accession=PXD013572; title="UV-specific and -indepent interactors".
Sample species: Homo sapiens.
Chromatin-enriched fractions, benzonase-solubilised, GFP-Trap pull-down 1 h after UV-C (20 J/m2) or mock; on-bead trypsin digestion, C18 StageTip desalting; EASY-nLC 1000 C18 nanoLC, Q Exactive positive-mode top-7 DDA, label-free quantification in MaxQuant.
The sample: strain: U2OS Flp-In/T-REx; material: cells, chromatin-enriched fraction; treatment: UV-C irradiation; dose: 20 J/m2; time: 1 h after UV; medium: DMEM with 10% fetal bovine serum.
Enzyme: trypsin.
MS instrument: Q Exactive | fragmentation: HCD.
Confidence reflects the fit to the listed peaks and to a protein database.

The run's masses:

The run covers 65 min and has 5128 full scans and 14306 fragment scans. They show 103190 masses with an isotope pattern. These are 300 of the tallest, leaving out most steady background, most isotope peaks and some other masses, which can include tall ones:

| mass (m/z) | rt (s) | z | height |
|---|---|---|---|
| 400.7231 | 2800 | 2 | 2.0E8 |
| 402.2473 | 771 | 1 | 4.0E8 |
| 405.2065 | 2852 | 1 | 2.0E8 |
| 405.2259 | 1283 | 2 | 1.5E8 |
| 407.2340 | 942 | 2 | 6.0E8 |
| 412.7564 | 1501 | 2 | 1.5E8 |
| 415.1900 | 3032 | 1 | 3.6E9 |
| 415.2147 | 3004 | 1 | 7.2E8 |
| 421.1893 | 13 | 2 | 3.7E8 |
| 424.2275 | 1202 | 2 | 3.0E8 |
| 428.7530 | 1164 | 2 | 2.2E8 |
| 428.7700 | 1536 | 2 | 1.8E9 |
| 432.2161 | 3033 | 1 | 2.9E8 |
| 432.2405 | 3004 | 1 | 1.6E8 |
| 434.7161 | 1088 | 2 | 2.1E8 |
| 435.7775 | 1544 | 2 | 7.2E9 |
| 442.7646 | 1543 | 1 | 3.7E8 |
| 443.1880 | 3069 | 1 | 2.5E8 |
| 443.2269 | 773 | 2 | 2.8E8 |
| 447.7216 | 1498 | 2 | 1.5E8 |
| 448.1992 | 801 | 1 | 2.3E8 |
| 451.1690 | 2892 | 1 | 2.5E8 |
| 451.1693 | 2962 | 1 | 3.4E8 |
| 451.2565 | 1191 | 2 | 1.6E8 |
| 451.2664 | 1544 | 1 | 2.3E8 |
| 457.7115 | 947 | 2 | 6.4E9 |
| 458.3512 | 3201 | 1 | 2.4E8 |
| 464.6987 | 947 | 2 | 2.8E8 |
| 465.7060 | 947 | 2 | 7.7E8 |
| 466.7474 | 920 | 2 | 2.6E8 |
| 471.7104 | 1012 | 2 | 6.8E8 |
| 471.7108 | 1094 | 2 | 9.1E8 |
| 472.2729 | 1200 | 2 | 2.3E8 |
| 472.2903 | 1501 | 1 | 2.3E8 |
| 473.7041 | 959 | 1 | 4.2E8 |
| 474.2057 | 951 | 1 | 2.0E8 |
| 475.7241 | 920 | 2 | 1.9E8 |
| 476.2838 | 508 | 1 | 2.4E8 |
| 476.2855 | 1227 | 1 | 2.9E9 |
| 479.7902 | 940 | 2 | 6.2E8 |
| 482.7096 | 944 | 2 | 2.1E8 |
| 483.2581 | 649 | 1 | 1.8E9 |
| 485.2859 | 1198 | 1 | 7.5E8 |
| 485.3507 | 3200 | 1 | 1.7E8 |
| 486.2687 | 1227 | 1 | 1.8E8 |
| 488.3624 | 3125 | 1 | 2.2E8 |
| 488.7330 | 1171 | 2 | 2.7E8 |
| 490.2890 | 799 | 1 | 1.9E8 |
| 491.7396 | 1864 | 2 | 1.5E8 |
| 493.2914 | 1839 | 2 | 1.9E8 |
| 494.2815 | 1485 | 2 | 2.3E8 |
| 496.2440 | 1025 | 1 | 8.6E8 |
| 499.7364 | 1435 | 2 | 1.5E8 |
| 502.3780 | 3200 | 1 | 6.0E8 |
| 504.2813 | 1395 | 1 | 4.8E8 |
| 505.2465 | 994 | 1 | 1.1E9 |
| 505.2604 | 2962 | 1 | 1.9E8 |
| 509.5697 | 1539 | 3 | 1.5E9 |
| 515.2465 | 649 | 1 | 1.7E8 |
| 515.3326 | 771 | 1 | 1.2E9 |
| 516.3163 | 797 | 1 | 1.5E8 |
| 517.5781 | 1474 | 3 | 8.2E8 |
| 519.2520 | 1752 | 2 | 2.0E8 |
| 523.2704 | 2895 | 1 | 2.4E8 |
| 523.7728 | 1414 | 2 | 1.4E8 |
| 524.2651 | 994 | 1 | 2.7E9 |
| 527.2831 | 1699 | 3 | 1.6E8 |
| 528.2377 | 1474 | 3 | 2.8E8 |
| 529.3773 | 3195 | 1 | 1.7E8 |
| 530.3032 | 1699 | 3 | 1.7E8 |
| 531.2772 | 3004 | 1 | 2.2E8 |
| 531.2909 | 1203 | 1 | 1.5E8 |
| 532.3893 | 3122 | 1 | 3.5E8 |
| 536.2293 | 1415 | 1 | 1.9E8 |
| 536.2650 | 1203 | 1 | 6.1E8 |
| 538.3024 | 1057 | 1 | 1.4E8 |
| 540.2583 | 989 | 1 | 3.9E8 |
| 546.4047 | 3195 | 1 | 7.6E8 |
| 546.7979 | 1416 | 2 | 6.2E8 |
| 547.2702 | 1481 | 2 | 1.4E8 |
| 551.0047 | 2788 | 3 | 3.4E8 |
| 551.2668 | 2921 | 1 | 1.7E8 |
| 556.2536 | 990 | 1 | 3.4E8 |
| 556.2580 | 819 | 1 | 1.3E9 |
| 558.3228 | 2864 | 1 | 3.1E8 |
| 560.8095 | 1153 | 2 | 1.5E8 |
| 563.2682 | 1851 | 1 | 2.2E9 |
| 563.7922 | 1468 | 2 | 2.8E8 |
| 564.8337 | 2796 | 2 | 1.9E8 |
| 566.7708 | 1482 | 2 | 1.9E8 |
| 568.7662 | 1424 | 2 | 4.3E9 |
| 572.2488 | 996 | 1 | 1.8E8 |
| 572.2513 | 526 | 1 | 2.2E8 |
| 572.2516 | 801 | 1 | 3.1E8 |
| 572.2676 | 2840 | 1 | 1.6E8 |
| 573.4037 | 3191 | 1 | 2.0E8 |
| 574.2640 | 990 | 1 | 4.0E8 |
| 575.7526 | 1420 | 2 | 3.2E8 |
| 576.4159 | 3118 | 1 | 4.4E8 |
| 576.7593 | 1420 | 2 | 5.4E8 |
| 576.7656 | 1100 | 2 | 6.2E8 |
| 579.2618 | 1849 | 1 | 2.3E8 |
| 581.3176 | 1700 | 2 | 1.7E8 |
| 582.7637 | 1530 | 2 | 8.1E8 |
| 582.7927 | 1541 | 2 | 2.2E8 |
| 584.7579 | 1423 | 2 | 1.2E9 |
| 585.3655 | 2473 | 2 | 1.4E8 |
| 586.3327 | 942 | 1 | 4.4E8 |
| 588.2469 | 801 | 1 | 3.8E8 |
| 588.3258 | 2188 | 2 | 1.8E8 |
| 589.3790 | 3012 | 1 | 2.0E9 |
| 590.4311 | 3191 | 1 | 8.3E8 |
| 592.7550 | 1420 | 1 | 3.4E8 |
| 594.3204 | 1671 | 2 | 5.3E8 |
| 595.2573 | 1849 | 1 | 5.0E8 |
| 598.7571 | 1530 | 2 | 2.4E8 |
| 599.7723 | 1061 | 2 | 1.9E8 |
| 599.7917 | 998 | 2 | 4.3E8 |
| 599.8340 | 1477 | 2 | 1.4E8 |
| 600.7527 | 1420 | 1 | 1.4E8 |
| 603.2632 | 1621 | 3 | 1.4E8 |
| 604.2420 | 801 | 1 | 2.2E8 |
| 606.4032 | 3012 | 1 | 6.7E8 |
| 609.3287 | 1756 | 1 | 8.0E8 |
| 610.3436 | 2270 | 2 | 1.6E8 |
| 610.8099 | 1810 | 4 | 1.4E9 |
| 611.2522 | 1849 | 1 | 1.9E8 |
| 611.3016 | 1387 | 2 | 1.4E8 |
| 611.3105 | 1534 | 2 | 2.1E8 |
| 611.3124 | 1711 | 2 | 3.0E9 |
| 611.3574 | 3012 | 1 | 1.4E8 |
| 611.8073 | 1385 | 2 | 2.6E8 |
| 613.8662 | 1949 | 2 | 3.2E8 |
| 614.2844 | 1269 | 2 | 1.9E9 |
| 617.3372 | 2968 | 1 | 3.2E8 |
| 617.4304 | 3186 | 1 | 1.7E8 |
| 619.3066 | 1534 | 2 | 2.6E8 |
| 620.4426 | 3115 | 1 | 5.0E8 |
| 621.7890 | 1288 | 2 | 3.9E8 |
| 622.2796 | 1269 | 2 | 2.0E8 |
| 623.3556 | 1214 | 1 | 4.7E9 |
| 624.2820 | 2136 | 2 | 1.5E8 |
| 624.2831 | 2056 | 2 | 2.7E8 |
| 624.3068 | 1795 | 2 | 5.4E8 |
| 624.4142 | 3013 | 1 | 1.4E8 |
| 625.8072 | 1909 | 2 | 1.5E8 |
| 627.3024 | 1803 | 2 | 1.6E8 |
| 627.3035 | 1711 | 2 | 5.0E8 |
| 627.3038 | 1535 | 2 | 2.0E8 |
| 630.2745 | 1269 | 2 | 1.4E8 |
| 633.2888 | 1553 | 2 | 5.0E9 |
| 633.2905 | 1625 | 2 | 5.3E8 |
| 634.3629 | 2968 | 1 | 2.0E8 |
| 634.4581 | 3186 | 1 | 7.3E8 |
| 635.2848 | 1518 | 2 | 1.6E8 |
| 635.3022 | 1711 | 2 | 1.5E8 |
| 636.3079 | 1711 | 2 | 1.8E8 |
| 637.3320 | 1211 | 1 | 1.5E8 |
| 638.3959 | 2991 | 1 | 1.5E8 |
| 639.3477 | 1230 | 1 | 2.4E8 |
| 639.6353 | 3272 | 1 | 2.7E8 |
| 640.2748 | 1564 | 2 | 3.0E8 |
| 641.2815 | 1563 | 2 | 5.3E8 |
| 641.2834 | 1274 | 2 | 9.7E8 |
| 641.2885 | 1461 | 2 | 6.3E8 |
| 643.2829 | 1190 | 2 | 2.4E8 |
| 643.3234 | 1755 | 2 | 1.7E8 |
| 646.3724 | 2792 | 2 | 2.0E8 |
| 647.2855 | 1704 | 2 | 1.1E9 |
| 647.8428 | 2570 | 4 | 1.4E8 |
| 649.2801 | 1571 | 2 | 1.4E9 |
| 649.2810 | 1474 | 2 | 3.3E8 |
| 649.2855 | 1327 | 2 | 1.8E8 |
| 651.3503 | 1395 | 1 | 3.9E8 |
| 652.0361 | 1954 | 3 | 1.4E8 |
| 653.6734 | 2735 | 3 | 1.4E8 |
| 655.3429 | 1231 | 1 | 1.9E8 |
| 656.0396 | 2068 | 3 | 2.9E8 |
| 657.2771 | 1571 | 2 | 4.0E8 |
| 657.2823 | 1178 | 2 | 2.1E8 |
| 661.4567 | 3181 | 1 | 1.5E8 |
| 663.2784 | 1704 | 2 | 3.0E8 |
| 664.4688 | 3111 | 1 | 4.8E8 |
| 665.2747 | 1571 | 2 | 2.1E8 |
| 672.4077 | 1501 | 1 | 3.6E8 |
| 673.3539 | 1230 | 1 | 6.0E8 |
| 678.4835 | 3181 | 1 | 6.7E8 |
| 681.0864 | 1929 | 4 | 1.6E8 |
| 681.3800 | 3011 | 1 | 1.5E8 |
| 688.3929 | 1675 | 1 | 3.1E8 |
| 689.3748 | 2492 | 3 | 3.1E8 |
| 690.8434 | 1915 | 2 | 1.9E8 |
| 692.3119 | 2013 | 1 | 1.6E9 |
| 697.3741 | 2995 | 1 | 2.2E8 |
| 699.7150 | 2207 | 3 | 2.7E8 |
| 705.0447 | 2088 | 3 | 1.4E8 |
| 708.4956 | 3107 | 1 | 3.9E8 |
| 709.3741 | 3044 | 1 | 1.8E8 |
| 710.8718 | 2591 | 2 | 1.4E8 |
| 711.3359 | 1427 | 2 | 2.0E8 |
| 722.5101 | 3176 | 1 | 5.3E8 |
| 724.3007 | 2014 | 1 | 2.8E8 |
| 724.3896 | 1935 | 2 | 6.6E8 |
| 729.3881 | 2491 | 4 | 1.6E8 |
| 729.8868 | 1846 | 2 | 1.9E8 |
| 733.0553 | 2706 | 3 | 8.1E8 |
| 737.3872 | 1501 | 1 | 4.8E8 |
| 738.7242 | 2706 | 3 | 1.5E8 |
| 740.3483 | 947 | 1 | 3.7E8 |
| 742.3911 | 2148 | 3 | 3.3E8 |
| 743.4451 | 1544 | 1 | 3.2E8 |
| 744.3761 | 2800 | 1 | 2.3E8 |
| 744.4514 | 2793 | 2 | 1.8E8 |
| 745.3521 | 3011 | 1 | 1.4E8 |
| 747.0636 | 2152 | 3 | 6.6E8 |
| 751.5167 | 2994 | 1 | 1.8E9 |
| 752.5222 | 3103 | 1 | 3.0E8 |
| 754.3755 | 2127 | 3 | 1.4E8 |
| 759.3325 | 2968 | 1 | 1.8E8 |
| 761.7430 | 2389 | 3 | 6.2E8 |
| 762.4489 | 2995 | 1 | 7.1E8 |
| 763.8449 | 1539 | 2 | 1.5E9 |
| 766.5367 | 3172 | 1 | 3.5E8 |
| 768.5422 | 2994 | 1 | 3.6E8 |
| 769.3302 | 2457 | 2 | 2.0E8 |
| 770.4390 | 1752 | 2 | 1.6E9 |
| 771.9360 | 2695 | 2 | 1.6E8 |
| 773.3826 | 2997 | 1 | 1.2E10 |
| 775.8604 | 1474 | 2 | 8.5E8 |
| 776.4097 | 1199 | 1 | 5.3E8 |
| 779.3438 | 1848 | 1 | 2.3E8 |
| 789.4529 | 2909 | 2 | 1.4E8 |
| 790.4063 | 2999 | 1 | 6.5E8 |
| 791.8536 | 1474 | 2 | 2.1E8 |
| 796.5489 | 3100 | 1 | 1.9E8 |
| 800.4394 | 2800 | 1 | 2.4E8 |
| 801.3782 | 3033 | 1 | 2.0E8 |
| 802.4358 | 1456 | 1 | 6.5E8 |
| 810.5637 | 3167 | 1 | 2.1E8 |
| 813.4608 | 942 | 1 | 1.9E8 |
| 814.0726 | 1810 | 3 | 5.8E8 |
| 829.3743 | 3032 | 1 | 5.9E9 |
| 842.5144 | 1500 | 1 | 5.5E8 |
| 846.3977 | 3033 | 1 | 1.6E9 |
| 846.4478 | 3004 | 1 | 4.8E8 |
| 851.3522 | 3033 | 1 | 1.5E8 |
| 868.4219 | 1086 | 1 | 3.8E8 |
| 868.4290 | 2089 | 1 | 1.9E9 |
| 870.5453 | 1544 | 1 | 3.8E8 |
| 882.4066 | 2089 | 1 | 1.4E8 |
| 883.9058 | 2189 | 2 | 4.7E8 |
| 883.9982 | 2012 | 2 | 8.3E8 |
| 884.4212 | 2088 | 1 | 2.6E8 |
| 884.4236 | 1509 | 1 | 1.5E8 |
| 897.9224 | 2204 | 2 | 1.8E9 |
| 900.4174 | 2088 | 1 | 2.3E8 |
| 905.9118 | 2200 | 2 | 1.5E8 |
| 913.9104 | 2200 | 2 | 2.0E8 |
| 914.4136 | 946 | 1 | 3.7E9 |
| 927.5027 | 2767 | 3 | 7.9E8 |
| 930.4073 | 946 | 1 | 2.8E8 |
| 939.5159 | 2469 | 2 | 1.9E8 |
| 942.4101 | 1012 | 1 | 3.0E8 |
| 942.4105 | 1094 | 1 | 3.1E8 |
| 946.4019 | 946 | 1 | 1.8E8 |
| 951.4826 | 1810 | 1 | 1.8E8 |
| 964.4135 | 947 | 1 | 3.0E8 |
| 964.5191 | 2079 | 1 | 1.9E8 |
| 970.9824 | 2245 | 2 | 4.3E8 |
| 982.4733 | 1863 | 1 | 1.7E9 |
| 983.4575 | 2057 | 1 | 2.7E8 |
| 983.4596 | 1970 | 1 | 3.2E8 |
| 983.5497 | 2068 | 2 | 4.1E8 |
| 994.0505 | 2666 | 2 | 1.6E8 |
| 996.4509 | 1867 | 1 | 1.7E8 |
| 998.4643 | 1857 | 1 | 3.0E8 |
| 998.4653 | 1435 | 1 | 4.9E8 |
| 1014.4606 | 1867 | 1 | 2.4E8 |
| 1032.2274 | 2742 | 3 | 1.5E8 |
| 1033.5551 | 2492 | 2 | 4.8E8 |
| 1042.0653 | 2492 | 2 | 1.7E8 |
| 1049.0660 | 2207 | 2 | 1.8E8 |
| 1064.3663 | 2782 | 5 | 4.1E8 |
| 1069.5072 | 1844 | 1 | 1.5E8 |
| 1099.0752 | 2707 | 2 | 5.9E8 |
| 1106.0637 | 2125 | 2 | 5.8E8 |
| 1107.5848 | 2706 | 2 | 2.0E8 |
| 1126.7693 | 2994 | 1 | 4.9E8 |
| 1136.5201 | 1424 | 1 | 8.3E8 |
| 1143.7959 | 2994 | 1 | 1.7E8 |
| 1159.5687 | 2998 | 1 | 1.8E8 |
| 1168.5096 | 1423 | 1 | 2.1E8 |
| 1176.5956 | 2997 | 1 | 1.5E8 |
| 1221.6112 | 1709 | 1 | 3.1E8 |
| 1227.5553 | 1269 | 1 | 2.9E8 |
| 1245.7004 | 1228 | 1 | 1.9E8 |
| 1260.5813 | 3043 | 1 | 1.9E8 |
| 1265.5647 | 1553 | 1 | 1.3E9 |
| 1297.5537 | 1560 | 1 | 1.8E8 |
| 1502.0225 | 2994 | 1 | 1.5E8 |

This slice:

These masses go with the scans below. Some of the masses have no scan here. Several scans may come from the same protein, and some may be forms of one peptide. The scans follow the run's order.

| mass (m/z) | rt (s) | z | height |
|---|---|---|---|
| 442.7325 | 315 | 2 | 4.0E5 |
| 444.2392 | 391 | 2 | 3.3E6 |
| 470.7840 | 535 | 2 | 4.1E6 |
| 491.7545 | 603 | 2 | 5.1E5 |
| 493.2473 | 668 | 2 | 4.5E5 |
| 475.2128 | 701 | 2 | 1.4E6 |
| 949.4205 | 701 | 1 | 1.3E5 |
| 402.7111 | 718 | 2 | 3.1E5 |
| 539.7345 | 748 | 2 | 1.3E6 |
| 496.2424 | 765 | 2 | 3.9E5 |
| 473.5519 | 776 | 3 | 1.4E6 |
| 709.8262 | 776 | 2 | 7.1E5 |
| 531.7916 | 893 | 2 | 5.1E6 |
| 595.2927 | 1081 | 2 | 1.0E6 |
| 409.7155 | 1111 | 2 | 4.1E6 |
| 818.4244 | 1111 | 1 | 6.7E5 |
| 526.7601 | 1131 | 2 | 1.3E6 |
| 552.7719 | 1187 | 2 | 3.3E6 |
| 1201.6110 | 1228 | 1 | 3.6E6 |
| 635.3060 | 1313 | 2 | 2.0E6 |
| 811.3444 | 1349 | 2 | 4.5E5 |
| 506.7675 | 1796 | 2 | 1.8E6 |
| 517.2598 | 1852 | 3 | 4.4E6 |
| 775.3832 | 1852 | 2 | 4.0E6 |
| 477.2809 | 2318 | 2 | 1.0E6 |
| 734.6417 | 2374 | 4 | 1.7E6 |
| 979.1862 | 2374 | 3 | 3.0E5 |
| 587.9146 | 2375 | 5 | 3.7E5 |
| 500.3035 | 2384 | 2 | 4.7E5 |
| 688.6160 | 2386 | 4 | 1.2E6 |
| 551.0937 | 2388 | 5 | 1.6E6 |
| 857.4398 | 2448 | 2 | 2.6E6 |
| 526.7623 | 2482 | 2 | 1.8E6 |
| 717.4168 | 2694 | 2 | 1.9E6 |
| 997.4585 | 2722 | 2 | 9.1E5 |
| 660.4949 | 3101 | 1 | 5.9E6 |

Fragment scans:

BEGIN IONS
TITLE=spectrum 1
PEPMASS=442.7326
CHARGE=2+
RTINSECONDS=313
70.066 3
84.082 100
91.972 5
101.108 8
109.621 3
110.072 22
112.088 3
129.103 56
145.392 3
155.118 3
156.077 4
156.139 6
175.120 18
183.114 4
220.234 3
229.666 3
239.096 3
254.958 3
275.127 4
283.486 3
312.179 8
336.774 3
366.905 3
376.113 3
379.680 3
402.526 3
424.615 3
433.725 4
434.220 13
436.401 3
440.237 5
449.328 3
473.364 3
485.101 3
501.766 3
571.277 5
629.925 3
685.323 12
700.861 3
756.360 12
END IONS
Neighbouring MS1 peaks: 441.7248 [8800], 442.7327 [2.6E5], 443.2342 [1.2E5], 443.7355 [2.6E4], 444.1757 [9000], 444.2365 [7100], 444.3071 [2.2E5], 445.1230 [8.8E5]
Proposed peptides: {"KANMQHR": "99%"}
Labelled peaks:
84.082: imm. K-NH3
110.072: imm. H
175.120: y1
434.220: prec-NH3^2+
756.360: y6
685.323: y5
312.179: y2
101.108: a1
571.277: y4
440.237: y3
433.725: prec-H2O^2+
183.114: b2-NH3
112.088: imm. R-NH3

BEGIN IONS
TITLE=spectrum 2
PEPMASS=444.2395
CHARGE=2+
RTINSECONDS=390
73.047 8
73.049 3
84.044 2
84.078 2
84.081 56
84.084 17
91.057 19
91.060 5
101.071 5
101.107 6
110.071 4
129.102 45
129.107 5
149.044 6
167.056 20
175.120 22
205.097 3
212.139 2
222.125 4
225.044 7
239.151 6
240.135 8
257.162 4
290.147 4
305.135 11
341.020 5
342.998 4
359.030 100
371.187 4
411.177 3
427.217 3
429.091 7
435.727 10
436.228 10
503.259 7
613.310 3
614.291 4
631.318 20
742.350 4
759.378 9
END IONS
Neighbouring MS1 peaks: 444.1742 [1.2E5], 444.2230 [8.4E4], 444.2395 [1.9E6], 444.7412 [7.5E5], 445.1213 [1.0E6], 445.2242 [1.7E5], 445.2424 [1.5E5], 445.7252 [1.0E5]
Proposed peptides: {"KQQNVDR": "99%"}
Labelled peaks:
84.081: imm. K-NH3
175.120: y1
631.318: y5
436.228: prec-NH3^2+ isotope
435.727: prec-NH3^2+
759.378: y6
240.135: b2-NH3
503.259: y4
101.107: a1
239.151: b2-H2O
101.071: imm. Q
371.187: y6-H2O^2+
290.147: y2
742.350: y6-NH3
257.162: b2
614.291: y5-NH3
613.310: y5-H2O
84.044: imm. Q-NH3

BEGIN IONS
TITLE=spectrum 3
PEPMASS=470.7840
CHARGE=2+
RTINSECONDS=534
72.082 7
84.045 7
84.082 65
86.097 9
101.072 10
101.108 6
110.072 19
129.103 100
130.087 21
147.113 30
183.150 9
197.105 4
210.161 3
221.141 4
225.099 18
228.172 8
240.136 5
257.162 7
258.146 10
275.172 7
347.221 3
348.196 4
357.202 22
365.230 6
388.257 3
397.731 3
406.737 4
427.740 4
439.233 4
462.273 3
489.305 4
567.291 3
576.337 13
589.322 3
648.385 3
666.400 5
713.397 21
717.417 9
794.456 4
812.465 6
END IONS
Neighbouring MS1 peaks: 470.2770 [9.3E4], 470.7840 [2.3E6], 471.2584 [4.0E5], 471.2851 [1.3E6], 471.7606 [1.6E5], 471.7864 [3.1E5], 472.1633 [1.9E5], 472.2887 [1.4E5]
Proposed peptides: {"KVHSTIQK": "99%"}
Labelled peaks:
129.103: y1-H2O
84.082: imm. K-NH3
147.113: y1
357.202: y6^2+
713.397: y6
130.087: y1-NH3
110.072: imm. H
225.099: int(HS)
576.337: y5
258.146: y2-NH3
101.072: imm. Q
86.097: imm. L/I
228.172: b2
84.045: imm. Q-NH3
72.082: imm. V
275.172: y2
257.162: y2-H2O
101.108: a1
812.465: y7
365.230: b3
666.400: b6
348.196: y6-H2O^2+
439.233: int(HSTI)
406.737: y7^2+
794.456: b7
489.305: y4
197.105: int(HS-CO)
462.273: prec-NH3^2+
397.731: b7^2+
388.257: y3
347.221: b3-H2O
648.385: b6-H2O
210.161: b2-H2O

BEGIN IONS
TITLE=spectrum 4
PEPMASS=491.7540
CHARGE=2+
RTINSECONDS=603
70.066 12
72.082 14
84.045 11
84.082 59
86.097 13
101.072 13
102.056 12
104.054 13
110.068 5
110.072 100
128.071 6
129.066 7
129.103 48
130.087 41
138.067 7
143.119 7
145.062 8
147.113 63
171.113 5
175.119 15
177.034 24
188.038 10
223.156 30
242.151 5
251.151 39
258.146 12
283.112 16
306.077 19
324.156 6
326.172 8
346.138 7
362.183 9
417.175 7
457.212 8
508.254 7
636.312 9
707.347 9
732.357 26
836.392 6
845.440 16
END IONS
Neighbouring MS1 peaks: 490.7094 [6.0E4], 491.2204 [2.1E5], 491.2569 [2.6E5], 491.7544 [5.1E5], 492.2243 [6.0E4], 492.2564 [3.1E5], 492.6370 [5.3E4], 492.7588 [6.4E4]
Proposed peptides: {"HLEQQAEK": "99%"}
Labelled peaks:
110.072: imm. H
147.113: y1
84.082: imm. K-NH3
129.103: y1-H2O
130.087: y1-NH3
251.151: b2
223.156: a2
732.357: y6
845.440: y7
86.097: imm. L/I
101.072: imm. Q
258.146: y2-H2O
102.056: imm. E
84.045: imm. E-H2O
707.347: b6
362.183: b3-H2O
636.312: b5
508.254: b4
836.392: b7

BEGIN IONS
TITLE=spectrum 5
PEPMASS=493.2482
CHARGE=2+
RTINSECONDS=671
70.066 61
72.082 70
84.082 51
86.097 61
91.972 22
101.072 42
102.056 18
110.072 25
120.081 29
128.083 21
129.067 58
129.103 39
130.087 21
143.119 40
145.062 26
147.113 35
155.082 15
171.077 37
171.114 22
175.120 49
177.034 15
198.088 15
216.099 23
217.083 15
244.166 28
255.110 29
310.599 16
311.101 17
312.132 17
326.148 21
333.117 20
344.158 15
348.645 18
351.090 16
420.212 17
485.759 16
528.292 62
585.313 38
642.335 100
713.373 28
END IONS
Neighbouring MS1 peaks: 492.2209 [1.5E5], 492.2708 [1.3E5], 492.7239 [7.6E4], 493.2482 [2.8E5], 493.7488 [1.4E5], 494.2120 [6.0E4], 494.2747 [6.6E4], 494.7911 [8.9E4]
Proposed peptides: {"GASGAGGPGGAAR": "99%"}
Labelled peaks:
642.335: y8
528.292: y6
70.066: imm. P
129.067: b2
175.120: y1
101.072: a2
585.313: y7
255.110: b4-H2O
713.373: y9
145.062: int(SG)
216.099: b3
326.148: b5-H2O
420.212: y11-H2O^2+
155.082: int(GP)
198.088: b3-H2O
344.158: b5

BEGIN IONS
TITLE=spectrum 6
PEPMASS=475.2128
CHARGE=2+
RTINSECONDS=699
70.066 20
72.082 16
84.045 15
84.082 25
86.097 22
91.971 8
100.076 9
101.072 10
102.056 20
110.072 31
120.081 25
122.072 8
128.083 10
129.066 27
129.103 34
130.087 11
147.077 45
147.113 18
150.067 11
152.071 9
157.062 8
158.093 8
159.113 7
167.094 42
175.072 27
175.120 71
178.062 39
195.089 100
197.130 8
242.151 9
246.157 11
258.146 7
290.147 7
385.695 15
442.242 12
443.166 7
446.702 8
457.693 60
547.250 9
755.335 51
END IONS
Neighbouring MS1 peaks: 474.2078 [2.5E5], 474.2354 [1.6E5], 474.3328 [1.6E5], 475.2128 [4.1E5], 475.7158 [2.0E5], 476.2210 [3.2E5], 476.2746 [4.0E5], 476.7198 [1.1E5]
Proposed peptides: {"GHGSSSFDR": "98%"}
Labelled peaks:
195.089: b2
175.120: y1
755.335: y7
167.094: a2
110.072: imm. H
120.081: imm. F
158.093: y1-NH3
446.702: y8^2+
290.147: y2

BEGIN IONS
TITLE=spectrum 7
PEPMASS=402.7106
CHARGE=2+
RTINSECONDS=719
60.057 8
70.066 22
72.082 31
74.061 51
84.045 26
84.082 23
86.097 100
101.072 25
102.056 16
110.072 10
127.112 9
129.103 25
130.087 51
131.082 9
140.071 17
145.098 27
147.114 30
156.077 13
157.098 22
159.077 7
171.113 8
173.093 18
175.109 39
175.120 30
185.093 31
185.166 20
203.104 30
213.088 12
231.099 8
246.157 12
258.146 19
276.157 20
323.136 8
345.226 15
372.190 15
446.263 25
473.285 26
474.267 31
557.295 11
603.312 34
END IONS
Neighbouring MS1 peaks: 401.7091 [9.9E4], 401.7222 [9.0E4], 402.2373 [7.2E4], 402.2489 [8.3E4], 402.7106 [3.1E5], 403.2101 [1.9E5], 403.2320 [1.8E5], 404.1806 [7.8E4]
Proposed peptides: {"ETQGIEK": "95%"}
Labelled peaks:
86.097: imm. L/I
130.087: y1-NH3
74.061: imm. T
203.104: a2
147.114: y1
84.045: imm. E-H2O
101.072: imm. Q
129.103: y1-H2O
446.263: y4
84.082: imm. K-NH3
276.157: y2
258.146: y2-H2O
102.056: a1
213.088: b2-H2O
557.295: y5-NH3
231.099: b2

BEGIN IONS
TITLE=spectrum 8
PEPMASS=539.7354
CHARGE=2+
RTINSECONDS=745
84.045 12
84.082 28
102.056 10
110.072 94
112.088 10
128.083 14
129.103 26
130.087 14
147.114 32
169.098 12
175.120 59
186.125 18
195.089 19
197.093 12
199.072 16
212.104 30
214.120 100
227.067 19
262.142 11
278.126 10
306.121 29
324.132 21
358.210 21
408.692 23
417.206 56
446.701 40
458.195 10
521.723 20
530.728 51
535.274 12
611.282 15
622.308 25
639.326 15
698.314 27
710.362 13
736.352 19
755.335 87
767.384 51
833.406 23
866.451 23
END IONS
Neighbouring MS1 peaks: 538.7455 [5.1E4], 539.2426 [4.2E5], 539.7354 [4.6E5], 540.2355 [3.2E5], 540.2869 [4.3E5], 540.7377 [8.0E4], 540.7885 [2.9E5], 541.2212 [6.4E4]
Against scan 6, the neutral mass is about 129.05 Da heavier. The peaks in common include that scan's y1, y7 and y8^2+. Moved by the same mass: scan 6's b2 to 324.132 (b3 here).
Proposed peptides: {"EGHGSSSFDR": "99%"}
Labelled peaks:
110.072: imm. H
755.335: y7
175.120: y1
530.728: prec-H2O^2+
446.701: y8^2+
306.121: b3-H2O
698.314: y6
324.132: b3
611.282: y5
84.045: imm. E-H2O
102.056: a1
112.088: imm. R-NH3

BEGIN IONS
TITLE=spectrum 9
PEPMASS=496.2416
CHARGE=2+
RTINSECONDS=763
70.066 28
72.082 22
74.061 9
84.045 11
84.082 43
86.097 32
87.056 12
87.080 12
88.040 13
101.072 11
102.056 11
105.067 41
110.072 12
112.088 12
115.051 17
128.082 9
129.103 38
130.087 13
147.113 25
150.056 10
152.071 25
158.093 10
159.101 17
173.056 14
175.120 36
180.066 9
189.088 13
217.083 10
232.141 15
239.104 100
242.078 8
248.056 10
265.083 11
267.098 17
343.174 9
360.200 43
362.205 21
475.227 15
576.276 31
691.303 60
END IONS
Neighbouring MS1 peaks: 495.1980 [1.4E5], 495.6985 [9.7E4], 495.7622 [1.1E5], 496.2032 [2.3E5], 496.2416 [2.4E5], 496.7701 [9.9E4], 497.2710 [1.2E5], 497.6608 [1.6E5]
Proposed peptides: {"DGSEQISQK": "90%"}
Labelled peaks:
84.082: imm. K-NH3
129.103: y1-H2O
86.097: imm. L/I
147.113: y1
362.205: y3
173.056: b2
130.087: y1-NH3
88.040: a1
101.072: imm. Q
84.045: imm. E-H2O
102.056: imm. E
242.078: b3-H2O

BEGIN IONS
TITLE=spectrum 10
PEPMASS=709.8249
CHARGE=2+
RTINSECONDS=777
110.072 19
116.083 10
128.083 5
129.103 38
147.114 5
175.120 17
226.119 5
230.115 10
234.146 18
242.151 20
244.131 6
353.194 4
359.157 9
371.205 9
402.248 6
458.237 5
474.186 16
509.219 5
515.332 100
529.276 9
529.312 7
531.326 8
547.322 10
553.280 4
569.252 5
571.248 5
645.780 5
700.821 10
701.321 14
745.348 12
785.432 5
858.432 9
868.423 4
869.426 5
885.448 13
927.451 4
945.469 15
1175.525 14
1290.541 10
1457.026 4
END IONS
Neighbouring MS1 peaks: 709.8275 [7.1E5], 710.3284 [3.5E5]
Proposed peptides: {"KDDDSLSEASHSK": "99%"}
Labelled peaks:
129.103: y1-H2O
110.072: imm. H
234.146: y2
474.186: b4
945.469: y9
701.321: prec-NH3^2+
1175.525: y11
745.348: y7
1290.541: y12
700.821: prec-H2O^2+
371.205: y3
359.157: b3
858.432: y8
529.276: y5
244.131: b2
645.780: y12^2+
458.237: y4
147.114: y1
226.119: b2-H2O
927.451: y9-H2O
353.194: y3-H2O

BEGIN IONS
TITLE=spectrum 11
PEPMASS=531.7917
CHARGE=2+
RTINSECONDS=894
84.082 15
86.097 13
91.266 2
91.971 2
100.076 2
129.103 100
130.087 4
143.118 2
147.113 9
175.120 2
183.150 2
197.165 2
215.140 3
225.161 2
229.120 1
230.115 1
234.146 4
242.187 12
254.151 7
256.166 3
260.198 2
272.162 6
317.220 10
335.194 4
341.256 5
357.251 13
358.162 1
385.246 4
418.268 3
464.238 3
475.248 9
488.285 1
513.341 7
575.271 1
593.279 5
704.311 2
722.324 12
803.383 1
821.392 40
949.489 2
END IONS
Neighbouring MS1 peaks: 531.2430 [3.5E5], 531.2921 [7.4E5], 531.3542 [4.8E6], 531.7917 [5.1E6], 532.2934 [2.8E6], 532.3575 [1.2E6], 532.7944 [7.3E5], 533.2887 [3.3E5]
Proposed peptides: {"LKVEEETSK": "99%"}
Labelled peaks:
129.103: y1-H2O
821.392: y7
84.082: imm. K-NH3
86.097: imm. L/I
242.187: b2
722.324: y6
147.113: y1
475.248: y8^2+
341.256: b3
593.279: y5
335.194: y3
234.146: y2
130.087: y1-NH3
464.238: y4
704.311: y6-H2O
225.161: b2-NH3
949.489: y8
803.383: y7-H2O
358.162: int(VEE)
575.271: y5-H2O
229.120: int(VE)

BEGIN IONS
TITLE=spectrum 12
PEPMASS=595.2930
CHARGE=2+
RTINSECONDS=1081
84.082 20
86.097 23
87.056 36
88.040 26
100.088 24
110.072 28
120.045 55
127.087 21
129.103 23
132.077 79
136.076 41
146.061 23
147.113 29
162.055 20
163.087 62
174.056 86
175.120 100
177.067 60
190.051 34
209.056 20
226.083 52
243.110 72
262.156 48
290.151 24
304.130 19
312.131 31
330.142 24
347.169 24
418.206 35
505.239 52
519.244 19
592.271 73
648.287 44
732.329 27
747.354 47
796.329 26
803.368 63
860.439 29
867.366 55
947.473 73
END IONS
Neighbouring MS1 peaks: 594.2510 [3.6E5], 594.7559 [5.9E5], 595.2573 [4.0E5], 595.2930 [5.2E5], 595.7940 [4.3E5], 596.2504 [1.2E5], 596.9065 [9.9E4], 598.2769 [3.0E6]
Proposed peptides: {"NQSLVEENEK": "99%"}
Labelled peaks:
947.473: y8
243.110: b2
226.083: b2-NH3
747.354: y6
648.287: y5
87.056: a1
312.131: b3-H2O
860.439: y7
147.113: y1
330.142: b3
86.097: imm. L/I
129.103: y1-H2O
84.082: imm. K-NH3
519.244: y4

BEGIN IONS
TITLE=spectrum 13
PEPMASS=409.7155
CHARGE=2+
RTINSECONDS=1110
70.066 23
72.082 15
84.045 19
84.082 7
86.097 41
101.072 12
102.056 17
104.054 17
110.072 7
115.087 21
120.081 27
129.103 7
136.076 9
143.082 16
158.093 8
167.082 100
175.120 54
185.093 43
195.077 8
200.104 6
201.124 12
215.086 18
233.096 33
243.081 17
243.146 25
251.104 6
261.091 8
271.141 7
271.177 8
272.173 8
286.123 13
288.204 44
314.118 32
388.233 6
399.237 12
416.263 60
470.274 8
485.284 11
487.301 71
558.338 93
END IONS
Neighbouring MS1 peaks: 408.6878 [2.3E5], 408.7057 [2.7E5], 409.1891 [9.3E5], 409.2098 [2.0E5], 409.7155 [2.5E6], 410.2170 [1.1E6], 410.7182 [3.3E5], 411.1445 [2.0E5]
Proposed peptides: {"EMAAQIR": "98%"}
Labelled peaks:
558.338: y5
487.301: y4
416.263: y3
175.120: y1
288.204: y2
86.097: imm. L/I
233.096: a2
314.118: b3-H2O
115.087: int(AA-CO)
84.045: imm. E-H2O
102.056: a1
243.081: b2-H2O
104.054: imm. M
143.082: int(AA)
399.237: y3-NH3
101.072: imm. Q
470.274: y4-NH3
158.093: y1-NH3
271.177: y2-NH3
261.091: b2
271.141: int(AAQ)
200.104: int(AQ)

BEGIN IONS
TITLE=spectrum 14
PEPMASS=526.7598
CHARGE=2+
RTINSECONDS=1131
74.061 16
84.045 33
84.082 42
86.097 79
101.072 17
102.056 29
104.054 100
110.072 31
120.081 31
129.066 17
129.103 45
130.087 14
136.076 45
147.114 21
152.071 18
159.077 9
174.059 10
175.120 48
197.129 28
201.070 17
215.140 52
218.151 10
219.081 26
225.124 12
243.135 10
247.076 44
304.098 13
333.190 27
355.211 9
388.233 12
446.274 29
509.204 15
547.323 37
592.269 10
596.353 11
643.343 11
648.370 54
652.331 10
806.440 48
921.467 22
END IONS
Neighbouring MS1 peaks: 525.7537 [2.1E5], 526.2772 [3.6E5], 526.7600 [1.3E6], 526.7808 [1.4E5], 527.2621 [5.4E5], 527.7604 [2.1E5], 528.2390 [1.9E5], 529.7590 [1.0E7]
Proposed peptides: {"MDGTTTIASR": "99%"}
Labelled peaks:
104.054: imm. M
86.097: imm. L/I
648.370: y6
215.140: int(TI)
806.440: y8
175.120: y1
247.076: b2
547.323: y5
446.274: y4
197.129: int(TI-H2O)
333.190: y3
219.081: a2
921.467: y9
74.061: imm. T
304.098: b3
159.077: int(GT)

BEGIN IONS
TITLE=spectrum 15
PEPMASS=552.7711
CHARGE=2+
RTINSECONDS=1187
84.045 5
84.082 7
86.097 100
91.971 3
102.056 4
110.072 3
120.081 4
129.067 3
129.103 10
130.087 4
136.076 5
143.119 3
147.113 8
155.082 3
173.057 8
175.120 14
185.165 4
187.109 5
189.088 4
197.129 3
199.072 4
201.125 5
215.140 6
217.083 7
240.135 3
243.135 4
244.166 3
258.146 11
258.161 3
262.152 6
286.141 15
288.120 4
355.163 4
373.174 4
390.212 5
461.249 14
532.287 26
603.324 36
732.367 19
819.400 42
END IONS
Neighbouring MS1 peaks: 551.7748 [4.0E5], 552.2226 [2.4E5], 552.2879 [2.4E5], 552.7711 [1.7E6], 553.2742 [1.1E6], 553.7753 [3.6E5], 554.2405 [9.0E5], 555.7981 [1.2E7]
Proposed peptides: {"DGLSEAAAQSR": "99%"}
Labelled peaks:
86.097: imm. L/I
819.400: y8
603.324: y6
532.287: y5
732.367: y7
286.141: b3
461.249: y4
175.120: y1
258.146: a3
173.057: b2
217.083: int(SE)
262.152: y2
201.125: int(LS)
84.045: imm. E-H2O
390.212: y3
102.056: imm. E
288.120: int(SEA)
189.088: int(SE-CO)
199.072: int(SE-H2O)
355.163: b4-H2O
373.174: b4

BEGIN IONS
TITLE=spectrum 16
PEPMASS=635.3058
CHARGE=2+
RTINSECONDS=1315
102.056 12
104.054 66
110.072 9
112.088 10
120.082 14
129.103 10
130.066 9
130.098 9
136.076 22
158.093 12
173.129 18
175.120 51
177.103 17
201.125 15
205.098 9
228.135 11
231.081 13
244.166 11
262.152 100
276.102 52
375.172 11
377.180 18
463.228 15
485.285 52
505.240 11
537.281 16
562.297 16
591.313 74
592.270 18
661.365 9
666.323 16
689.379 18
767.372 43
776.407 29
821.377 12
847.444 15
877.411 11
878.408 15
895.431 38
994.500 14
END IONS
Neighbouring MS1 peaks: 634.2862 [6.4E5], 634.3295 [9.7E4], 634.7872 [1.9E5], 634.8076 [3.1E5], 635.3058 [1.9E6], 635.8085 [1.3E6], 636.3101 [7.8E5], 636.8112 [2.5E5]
Proposed peptides: {"SGMVQTEAQYR": "99%"}
Labelled peaks:
104.054: imm. M
276.102: b3
175.120: y1
767.372: y6
895.431: y7
136.076: imm. Y
537.281: y4
666.323: y5
878.408: y7-NH3
994.500: y8
102.056: imm. E
158.093: y1-NH3
375.172: b4
112.088: imm. R-NH3

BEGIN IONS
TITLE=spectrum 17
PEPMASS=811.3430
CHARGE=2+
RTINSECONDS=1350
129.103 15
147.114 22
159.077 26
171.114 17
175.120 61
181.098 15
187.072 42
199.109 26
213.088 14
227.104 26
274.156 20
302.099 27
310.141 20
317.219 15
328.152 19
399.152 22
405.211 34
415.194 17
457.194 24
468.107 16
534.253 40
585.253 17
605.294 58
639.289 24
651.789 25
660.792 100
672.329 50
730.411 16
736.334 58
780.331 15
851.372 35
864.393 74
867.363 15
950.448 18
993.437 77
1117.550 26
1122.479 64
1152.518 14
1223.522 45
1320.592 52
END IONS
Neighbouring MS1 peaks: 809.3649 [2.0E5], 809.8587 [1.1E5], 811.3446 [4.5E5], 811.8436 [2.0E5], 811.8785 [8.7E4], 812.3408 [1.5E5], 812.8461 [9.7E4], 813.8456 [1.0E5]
Proposed peptides: {"DADPTEEQMAETER": "99%"}
Labelled peaks:
660.792: y11^2+
993.437: y8
864.393: y7
1122.479: y9
175.120: y1
736.334: y6
605.294: y5
1320.592: y11
1223.522: y10
187.072: b2
534.253: y4
405.211: y3
302.099: b3
159.077: a2
199.109: int(PT)
651.789: y11-H2O^2+
457.194: int(PTEE)
399.152: b4
310.141: int(PTE-H2O)
328.152: int(PTE)
585.253: int(PTEEQ)
171.114: int(PT-CO)
181.098: int(PT-H2O)
213.088: int(DP)

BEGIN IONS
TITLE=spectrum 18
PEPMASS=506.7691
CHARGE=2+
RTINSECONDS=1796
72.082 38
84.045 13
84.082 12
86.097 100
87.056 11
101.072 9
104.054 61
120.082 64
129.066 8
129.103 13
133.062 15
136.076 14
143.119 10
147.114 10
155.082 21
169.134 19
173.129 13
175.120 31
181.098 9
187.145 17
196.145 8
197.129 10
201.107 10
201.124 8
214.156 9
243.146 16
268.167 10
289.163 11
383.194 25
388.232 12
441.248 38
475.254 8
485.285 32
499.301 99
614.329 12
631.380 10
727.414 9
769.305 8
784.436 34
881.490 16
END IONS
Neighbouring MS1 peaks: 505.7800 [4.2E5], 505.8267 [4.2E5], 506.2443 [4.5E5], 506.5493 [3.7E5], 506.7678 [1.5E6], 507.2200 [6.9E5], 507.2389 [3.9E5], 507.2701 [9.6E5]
Proposed peptides: {"MPGLDPNLR": "99%"}
Labelled peaks:
86.097: imm. L/I
499.301: y4
104.054: imm. M
441.248: y8^2+
784.436: y7
175.120: y1
383.194: int(PGLD)
155.082: int(PG)
881.490: y8
614.329: y5
87.056: imm. N
268.167: int(PGL)
201.107: a2
727.414: y6

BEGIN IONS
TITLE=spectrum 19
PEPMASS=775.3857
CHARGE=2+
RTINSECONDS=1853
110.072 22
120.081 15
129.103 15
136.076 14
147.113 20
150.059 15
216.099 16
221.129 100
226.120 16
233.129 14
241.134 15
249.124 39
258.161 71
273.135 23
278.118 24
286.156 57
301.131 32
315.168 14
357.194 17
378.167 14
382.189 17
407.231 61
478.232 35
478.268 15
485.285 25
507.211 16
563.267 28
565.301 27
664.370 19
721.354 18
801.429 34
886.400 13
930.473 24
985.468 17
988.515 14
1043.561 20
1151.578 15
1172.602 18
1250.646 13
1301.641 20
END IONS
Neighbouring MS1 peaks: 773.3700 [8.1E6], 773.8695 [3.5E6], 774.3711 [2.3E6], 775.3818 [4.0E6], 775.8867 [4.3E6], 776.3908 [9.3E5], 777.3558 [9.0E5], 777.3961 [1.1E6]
Proposed peptides: {"TFEELEHVSAPYK": "99%"}
Labelled peaks:
221.129: a2
407.231: y3
249.124: b2
801.429: y7
563.267: b10-H2O^2+
565.301: y5
930.473: y8
110.072: imm. H
1301.641: y11
147.113: y1
1043.561: y9
664.370: y6
1172.602: y10
985.468: b8
507.211: b4
120.081: imm. F
478.268: y4
129.103: y1-H2O
378.167: b3
136.076: imm. Y
886.400: b7

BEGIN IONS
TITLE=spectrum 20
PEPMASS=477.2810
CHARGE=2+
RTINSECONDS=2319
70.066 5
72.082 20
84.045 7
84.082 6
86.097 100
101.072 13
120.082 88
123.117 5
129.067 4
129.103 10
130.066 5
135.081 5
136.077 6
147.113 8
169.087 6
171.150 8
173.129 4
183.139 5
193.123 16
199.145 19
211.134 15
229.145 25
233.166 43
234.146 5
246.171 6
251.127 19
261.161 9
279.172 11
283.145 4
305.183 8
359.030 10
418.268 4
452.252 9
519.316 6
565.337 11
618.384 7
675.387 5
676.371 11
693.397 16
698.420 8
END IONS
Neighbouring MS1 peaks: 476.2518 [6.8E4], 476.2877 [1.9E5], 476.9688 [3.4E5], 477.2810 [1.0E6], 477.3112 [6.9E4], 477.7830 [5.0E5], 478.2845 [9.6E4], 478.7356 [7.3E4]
Proposed peptides: {"FLQLFGTK": "99%"}
Labelled peaks:
86.097: imm. L/I
120.082: imm. F
233.166: a2
693.397: y6
101.072: imm. Q
676.371: y6-NH3
565.337: y5
129.103: y1-H2O
452.252: y4
261.161: b2
147.113: y1
305.183: y3
84.045: imm. Q-NH3
84.082: imm. K-NH3
675.387: y6-H2O

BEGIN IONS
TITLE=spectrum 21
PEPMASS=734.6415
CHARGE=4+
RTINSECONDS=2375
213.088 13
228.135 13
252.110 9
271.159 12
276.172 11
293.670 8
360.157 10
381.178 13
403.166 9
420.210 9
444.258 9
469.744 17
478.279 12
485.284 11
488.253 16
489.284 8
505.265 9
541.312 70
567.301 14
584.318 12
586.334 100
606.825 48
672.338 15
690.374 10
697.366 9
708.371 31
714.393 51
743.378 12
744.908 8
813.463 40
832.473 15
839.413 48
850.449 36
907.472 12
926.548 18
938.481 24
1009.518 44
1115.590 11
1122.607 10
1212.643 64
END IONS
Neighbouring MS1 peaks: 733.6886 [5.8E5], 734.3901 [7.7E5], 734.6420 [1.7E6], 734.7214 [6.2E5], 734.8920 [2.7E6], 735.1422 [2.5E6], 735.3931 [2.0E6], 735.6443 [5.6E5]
Proposed peptides: {"HNLITEMVALNPDFKPPADYKPPATR": "99%"}
Labelled peaks:
541.312: y5
1212.643: y11
606.825: y11^2+
839.413: b7
1009.518: b9
850.449: y15^2+
708.371: b6
938.481: b8
469.744: b8^2+
488.253: int(PDFK)
832.473: y7
672.338: int(PPADYK)
567.301: y15^3+
228.135: int(NL)
381.178: int(PPAD)
213.088: int(PD)
907.472: y16^2+
478.279: b4
271.159: y5^2+
1115.590: y10
276.172: int(FK)
360.157: int(PDF)
1122.607: b10
505.265: b9^2+
444.258: y4
420.210: b7^2+
252.110: b2

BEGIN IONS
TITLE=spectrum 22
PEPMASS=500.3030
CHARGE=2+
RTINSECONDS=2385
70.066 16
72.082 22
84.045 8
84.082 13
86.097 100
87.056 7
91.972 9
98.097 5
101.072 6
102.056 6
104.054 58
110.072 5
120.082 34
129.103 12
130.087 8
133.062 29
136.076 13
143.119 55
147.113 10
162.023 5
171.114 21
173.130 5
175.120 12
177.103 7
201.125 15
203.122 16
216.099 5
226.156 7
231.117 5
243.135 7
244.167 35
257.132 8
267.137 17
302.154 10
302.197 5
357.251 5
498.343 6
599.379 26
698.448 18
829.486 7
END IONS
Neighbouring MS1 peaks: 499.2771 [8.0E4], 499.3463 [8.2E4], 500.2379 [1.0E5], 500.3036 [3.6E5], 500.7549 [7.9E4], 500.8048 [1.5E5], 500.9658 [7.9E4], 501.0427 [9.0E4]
Proposed peptides: {"GLMVLELPK": "99%"}
Labelled peaks:
86.097: imm. L/I
104.054: imm. M
143.119: a2
244.167: y2
599.379: y5
72.082: imm. V
171.114: b2
698.448: y6
70.066: imm. P
203.122: int(MV-CO)
84.082: imm. K-NH3
129.103: y1-H2O
147.113: y1
302.154: b3
84.045: imm. E-H2O
130.087: y1-NH3
829.486: y7
243.135: int(LE)
226.156: y2-H2O
102.056: imm. E
357.251: y3
231.117: int(MV)

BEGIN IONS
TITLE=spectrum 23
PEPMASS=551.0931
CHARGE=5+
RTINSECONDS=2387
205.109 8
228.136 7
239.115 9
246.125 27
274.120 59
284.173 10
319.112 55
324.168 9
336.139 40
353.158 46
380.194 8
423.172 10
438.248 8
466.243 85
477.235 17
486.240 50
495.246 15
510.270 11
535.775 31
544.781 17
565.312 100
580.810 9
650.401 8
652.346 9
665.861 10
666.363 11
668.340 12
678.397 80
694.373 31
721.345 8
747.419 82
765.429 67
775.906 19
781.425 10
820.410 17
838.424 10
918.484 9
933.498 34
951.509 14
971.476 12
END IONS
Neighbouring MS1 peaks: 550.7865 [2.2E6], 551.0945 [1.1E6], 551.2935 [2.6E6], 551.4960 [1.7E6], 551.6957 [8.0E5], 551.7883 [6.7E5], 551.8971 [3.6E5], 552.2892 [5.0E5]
Proposed peptides: {"EHLSHGNLTVLYGGLLEHLASPEHK": "99%"}
Labelled peaks:
486.240: b9-H2O^2+
694.373: y13^2+
535.775: b10-H2O^2+
775.906: y14^2+
544.781: b10^2+
495.246: b9^2+
668.340: y6
971.476: b9-H2O
510.270: y4
666.363: y12^2+ isotope
781.425: y7
665.861: y12^2+
284.173: y2
239.115: a2
918.484: y8
580.810: y10^2+
380.194: b3
228.136: int(GGL)

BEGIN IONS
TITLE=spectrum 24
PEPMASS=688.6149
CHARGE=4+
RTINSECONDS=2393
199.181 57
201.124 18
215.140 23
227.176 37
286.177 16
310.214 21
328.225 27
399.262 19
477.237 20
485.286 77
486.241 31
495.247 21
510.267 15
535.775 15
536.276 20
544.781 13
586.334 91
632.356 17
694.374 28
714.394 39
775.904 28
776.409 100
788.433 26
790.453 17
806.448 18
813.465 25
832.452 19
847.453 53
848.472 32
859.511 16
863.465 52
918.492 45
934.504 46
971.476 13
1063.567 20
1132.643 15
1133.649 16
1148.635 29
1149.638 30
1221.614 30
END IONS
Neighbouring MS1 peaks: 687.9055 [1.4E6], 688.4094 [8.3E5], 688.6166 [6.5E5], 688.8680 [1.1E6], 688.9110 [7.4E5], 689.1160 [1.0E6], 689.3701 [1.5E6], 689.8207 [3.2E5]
The same neutral mass as scan 23, at another charge and at about the same time. Shared peaks include that scan's b9^2+, b10^2+, y4, y8, y13^2+ and y14^2+.
Proposed peptides: {"EHLSHGNLTVLYGGLLEHLASPEHK": "90%"}
Labelled peaks:
918.492: y8
486.241: b9-H2O^2+
694.374: y13^2+
775.904: y14^2+
495.247: b9^2+
536.276: b10-NH3^2+
832.452: y15^2+
535.775: b10-H2O^2+
510.267: y4
971.476: b9-H2O
544.781: b10^2+

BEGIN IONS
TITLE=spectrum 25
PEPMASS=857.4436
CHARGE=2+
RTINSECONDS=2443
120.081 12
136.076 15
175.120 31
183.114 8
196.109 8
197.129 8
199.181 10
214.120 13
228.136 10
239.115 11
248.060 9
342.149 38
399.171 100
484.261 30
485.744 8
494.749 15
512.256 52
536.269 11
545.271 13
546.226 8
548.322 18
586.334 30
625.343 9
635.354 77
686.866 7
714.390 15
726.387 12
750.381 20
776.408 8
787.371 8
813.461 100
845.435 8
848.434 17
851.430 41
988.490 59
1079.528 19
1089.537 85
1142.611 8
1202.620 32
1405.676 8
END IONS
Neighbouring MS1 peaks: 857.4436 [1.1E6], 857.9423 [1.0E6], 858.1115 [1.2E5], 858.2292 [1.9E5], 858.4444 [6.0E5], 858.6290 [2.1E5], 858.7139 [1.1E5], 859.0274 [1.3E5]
Proposed peptides: {"(pyro)-QVMGLITHTDSPYIR": "99%"}
Labelled peaks:
399.171: b4
1089.537: y9
635.354: y5
988.490: y8
512.256: b5
851.430: y7
342.149: b3
1202.620: y10
175.120: y1
484.261: a5
750.381: y6
1079.528: b10
548.322: y4
848.434: prec-H2O^2+
136.076: imm. Y
494.749: y8^2+
545.271: y9^2+
726.387: b7
536.269: y9-H2O^2+
239.115: int(TH)
625.343: b6
183.114: a2
485.744: y8-H2O^2+
845.435: b8-H2O
686.866: y12^2+

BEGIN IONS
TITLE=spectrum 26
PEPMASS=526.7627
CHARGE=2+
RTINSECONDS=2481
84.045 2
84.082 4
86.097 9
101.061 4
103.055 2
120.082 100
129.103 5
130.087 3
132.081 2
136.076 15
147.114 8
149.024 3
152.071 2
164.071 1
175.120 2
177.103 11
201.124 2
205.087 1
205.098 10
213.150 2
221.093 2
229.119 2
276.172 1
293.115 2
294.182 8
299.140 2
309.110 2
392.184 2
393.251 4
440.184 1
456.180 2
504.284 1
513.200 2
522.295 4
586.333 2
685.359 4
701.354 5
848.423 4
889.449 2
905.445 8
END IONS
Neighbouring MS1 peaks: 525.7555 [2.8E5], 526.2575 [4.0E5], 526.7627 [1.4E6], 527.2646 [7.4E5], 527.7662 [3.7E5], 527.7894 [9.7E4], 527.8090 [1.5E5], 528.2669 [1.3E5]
Proposed peptides: none found

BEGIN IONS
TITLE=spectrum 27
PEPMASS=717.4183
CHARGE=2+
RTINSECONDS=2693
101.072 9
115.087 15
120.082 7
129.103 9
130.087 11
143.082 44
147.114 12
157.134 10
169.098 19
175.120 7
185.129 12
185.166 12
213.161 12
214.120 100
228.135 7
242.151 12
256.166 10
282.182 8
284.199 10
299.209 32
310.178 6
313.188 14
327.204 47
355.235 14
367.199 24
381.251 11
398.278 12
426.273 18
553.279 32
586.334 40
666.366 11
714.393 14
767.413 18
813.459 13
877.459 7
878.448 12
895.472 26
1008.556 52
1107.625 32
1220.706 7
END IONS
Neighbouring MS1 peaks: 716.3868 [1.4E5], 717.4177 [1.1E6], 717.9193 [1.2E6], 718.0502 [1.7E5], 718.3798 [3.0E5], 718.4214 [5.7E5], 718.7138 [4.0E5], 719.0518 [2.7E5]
Proposed peptides: {"AAALVLQTIWGYK": "99%"}
Labelled peaks:
214.120: b3
1008.556: y8
327.204: b4
143.082: b2
553.279: y4
299.209: a4
1107.625: y9
895.472: y7
367.199: y3
767.413: y6
426.273: b5
115.087: a2
355.235: int(AALV)
185.166: int(LV-CO)
147.114: y1
185.129: int(AL)
398.278: a5
213.161: int(LV)
878.448: y7-NH3
242.151: int(LQ)
666.366: y5
130.087: y1-NH3
157.134: int(AL-CO)
256.166: int(AAL)
284.199: int(ALV)
101.072: imm. Q
129.103: y1-H2O
877.459: y7-H2O
1220.706: y10
310.178: y2

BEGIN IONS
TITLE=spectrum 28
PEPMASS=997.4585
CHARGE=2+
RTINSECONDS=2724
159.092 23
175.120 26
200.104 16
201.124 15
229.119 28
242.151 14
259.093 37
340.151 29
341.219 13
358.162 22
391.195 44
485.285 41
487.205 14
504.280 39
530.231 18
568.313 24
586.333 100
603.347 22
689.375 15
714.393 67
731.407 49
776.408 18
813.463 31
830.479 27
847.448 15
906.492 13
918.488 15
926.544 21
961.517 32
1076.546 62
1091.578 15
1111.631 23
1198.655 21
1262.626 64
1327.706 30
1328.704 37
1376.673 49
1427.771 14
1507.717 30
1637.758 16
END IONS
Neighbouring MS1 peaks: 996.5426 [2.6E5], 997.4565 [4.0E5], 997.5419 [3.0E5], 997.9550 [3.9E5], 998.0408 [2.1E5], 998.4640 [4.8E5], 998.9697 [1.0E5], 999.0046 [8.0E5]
Proposed peptides: {"EEVEMNWDMVQVLSER": "99%"}
Labelled peaks:
1262.626: y10
1076.546: y9
731.407: y6
1376.673: y11
391.195: y3
504.280: y4
259.093: b2
961.517: y8
1507.717: y12
340.151: b3-H2O
229.119: int(EV)
830.479: y7
175.120: y1
159.092: imm. W
603.347: y5
358.162: b3
201.124: int(LS)
487.205: b4
341.219: int(QVL)

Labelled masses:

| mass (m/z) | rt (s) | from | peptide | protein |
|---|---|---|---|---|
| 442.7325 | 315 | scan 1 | KANMQHR | HNRNPH1 (or a close relative) |
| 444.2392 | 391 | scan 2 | KQQNVDR | DHRS2 |
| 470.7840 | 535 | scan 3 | KVHSTIQK | SRBD1 |
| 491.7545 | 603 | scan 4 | HLEQQAEK | GIGYF2 |
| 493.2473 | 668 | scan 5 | GASGAGGPGGAAR | TRIM47 |
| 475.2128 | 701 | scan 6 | GHGSSSFDR | PRPF38B |
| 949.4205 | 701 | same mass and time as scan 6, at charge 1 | GHGSSSFDR | PRPF38B |
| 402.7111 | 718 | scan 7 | ETQGIEK | CTNND1 |
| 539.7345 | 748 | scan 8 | EGHGSSSFDR | PRPF38B |
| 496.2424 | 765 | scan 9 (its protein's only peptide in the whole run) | DGSEQISQK | BACH1 (rests on one peptide) |
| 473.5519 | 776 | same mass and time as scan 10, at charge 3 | KDDDSLSEASHSK | ZNF740 |
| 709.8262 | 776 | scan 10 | KDDDSLSEASHSK | ZNF740 |
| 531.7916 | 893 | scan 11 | LKVEEETSK | SRBD1 |
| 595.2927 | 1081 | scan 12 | NQSLVEENEK | KIF4A (or a close relative) |
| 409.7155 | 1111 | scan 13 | EMAAQIR | CENATAC (or a close relative) |
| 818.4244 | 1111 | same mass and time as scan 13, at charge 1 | EMAAQIR | CENATAC (or a close relative) |
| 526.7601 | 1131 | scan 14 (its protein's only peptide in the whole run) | MDGTTTIASR | ERCC6 (rests on one peptide) |
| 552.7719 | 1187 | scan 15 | DGLSEAAAQSR | COASY |
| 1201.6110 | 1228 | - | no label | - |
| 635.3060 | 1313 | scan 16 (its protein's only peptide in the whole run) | SGMVQTEAQYR | PTPN11 (rests on one peptide) |
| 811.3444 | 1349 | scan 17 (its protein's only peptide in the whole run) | DADPTEEQMAETER | TERF1 (rests on one peptide) |
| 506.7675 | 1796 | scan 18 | MPGLDPNLR | SRBD1 |
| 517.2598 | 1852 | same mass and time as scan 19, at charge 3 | TFEELEHVSAPYK | SRBD1 |
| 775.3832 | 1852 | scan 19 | TFEELEHVSAPYK | SRBD1 |
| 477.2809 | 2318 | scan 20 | FLQLFGTK | TRIM47 |
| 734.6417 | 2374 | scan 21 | HNLITEMVALNPDFKPPADYKPPATR | SF1 |
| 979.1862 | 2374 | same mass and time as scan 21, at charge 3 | HNLITEMVALNPDFKPPADYKPPATR | SF1 |
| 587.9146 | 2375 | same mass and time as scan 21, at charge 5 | HNLITEMVALNPDFKPPADYKPPATR | SF1 |
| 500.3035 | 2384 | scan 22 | GLMVLELPK | NUP88 |
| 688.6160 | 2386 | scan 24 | EHLSHGNLTVLYGGLLEHLASPEHK | CENATAC |
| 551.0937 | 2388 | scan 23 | EHLSHGNLTVLYGGLLEHLASPEHK | CENATAC |
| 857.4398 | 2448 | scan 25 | (pyro)-QVMGLITHTDSPYIR | PRPF38B |
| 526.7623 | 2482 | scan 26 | no label | - |
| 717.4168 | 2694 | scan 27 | AAALVLQTIWGYK | CTNND1 |
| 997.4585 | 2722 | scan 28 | EEVEMNWDMVQVLSER | SRBD1 |
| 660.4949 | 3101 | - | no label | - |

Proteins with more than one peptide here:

- Scans 3, 11, 18, 19 and 28: 5 peptides of S1 RNA-binding domain-containing protein 1 (SRBD1, Q8N5C6). These scans cover residues 133-141, 206-221, 277-284, 304-316 and 645-653 of its 995 residues.
- Scans 5 and 20: 2 peptides of E3 ubiquitin-protein ligase TRIM47 (TRIM47, Q96LD4). These scans cover residues 41-53 and 440-447 of its 638 residues.
- Scans 6, 8 and 25: 3 peptides of Pre-mRNA-splicing factor 38B (PRPF38B, Q5VTL8). These scans cover residues 144-158 and 284-293 of its 546 residues.
- Scans 7 and 27: 2 peptides of Catenin delta-1 (CTNND1, O60716). These scans cover residues 798-804 and 821-833 of its 968 residues.
- Scans 13, 23 and 24: 2 peptides of Centrosomal AT-AC splicing factor (CENATAC, Q86UT8). These scans cover residues 75-99 and 150-156 of its 332 residues. 1 of the peptides could also come from a close relative.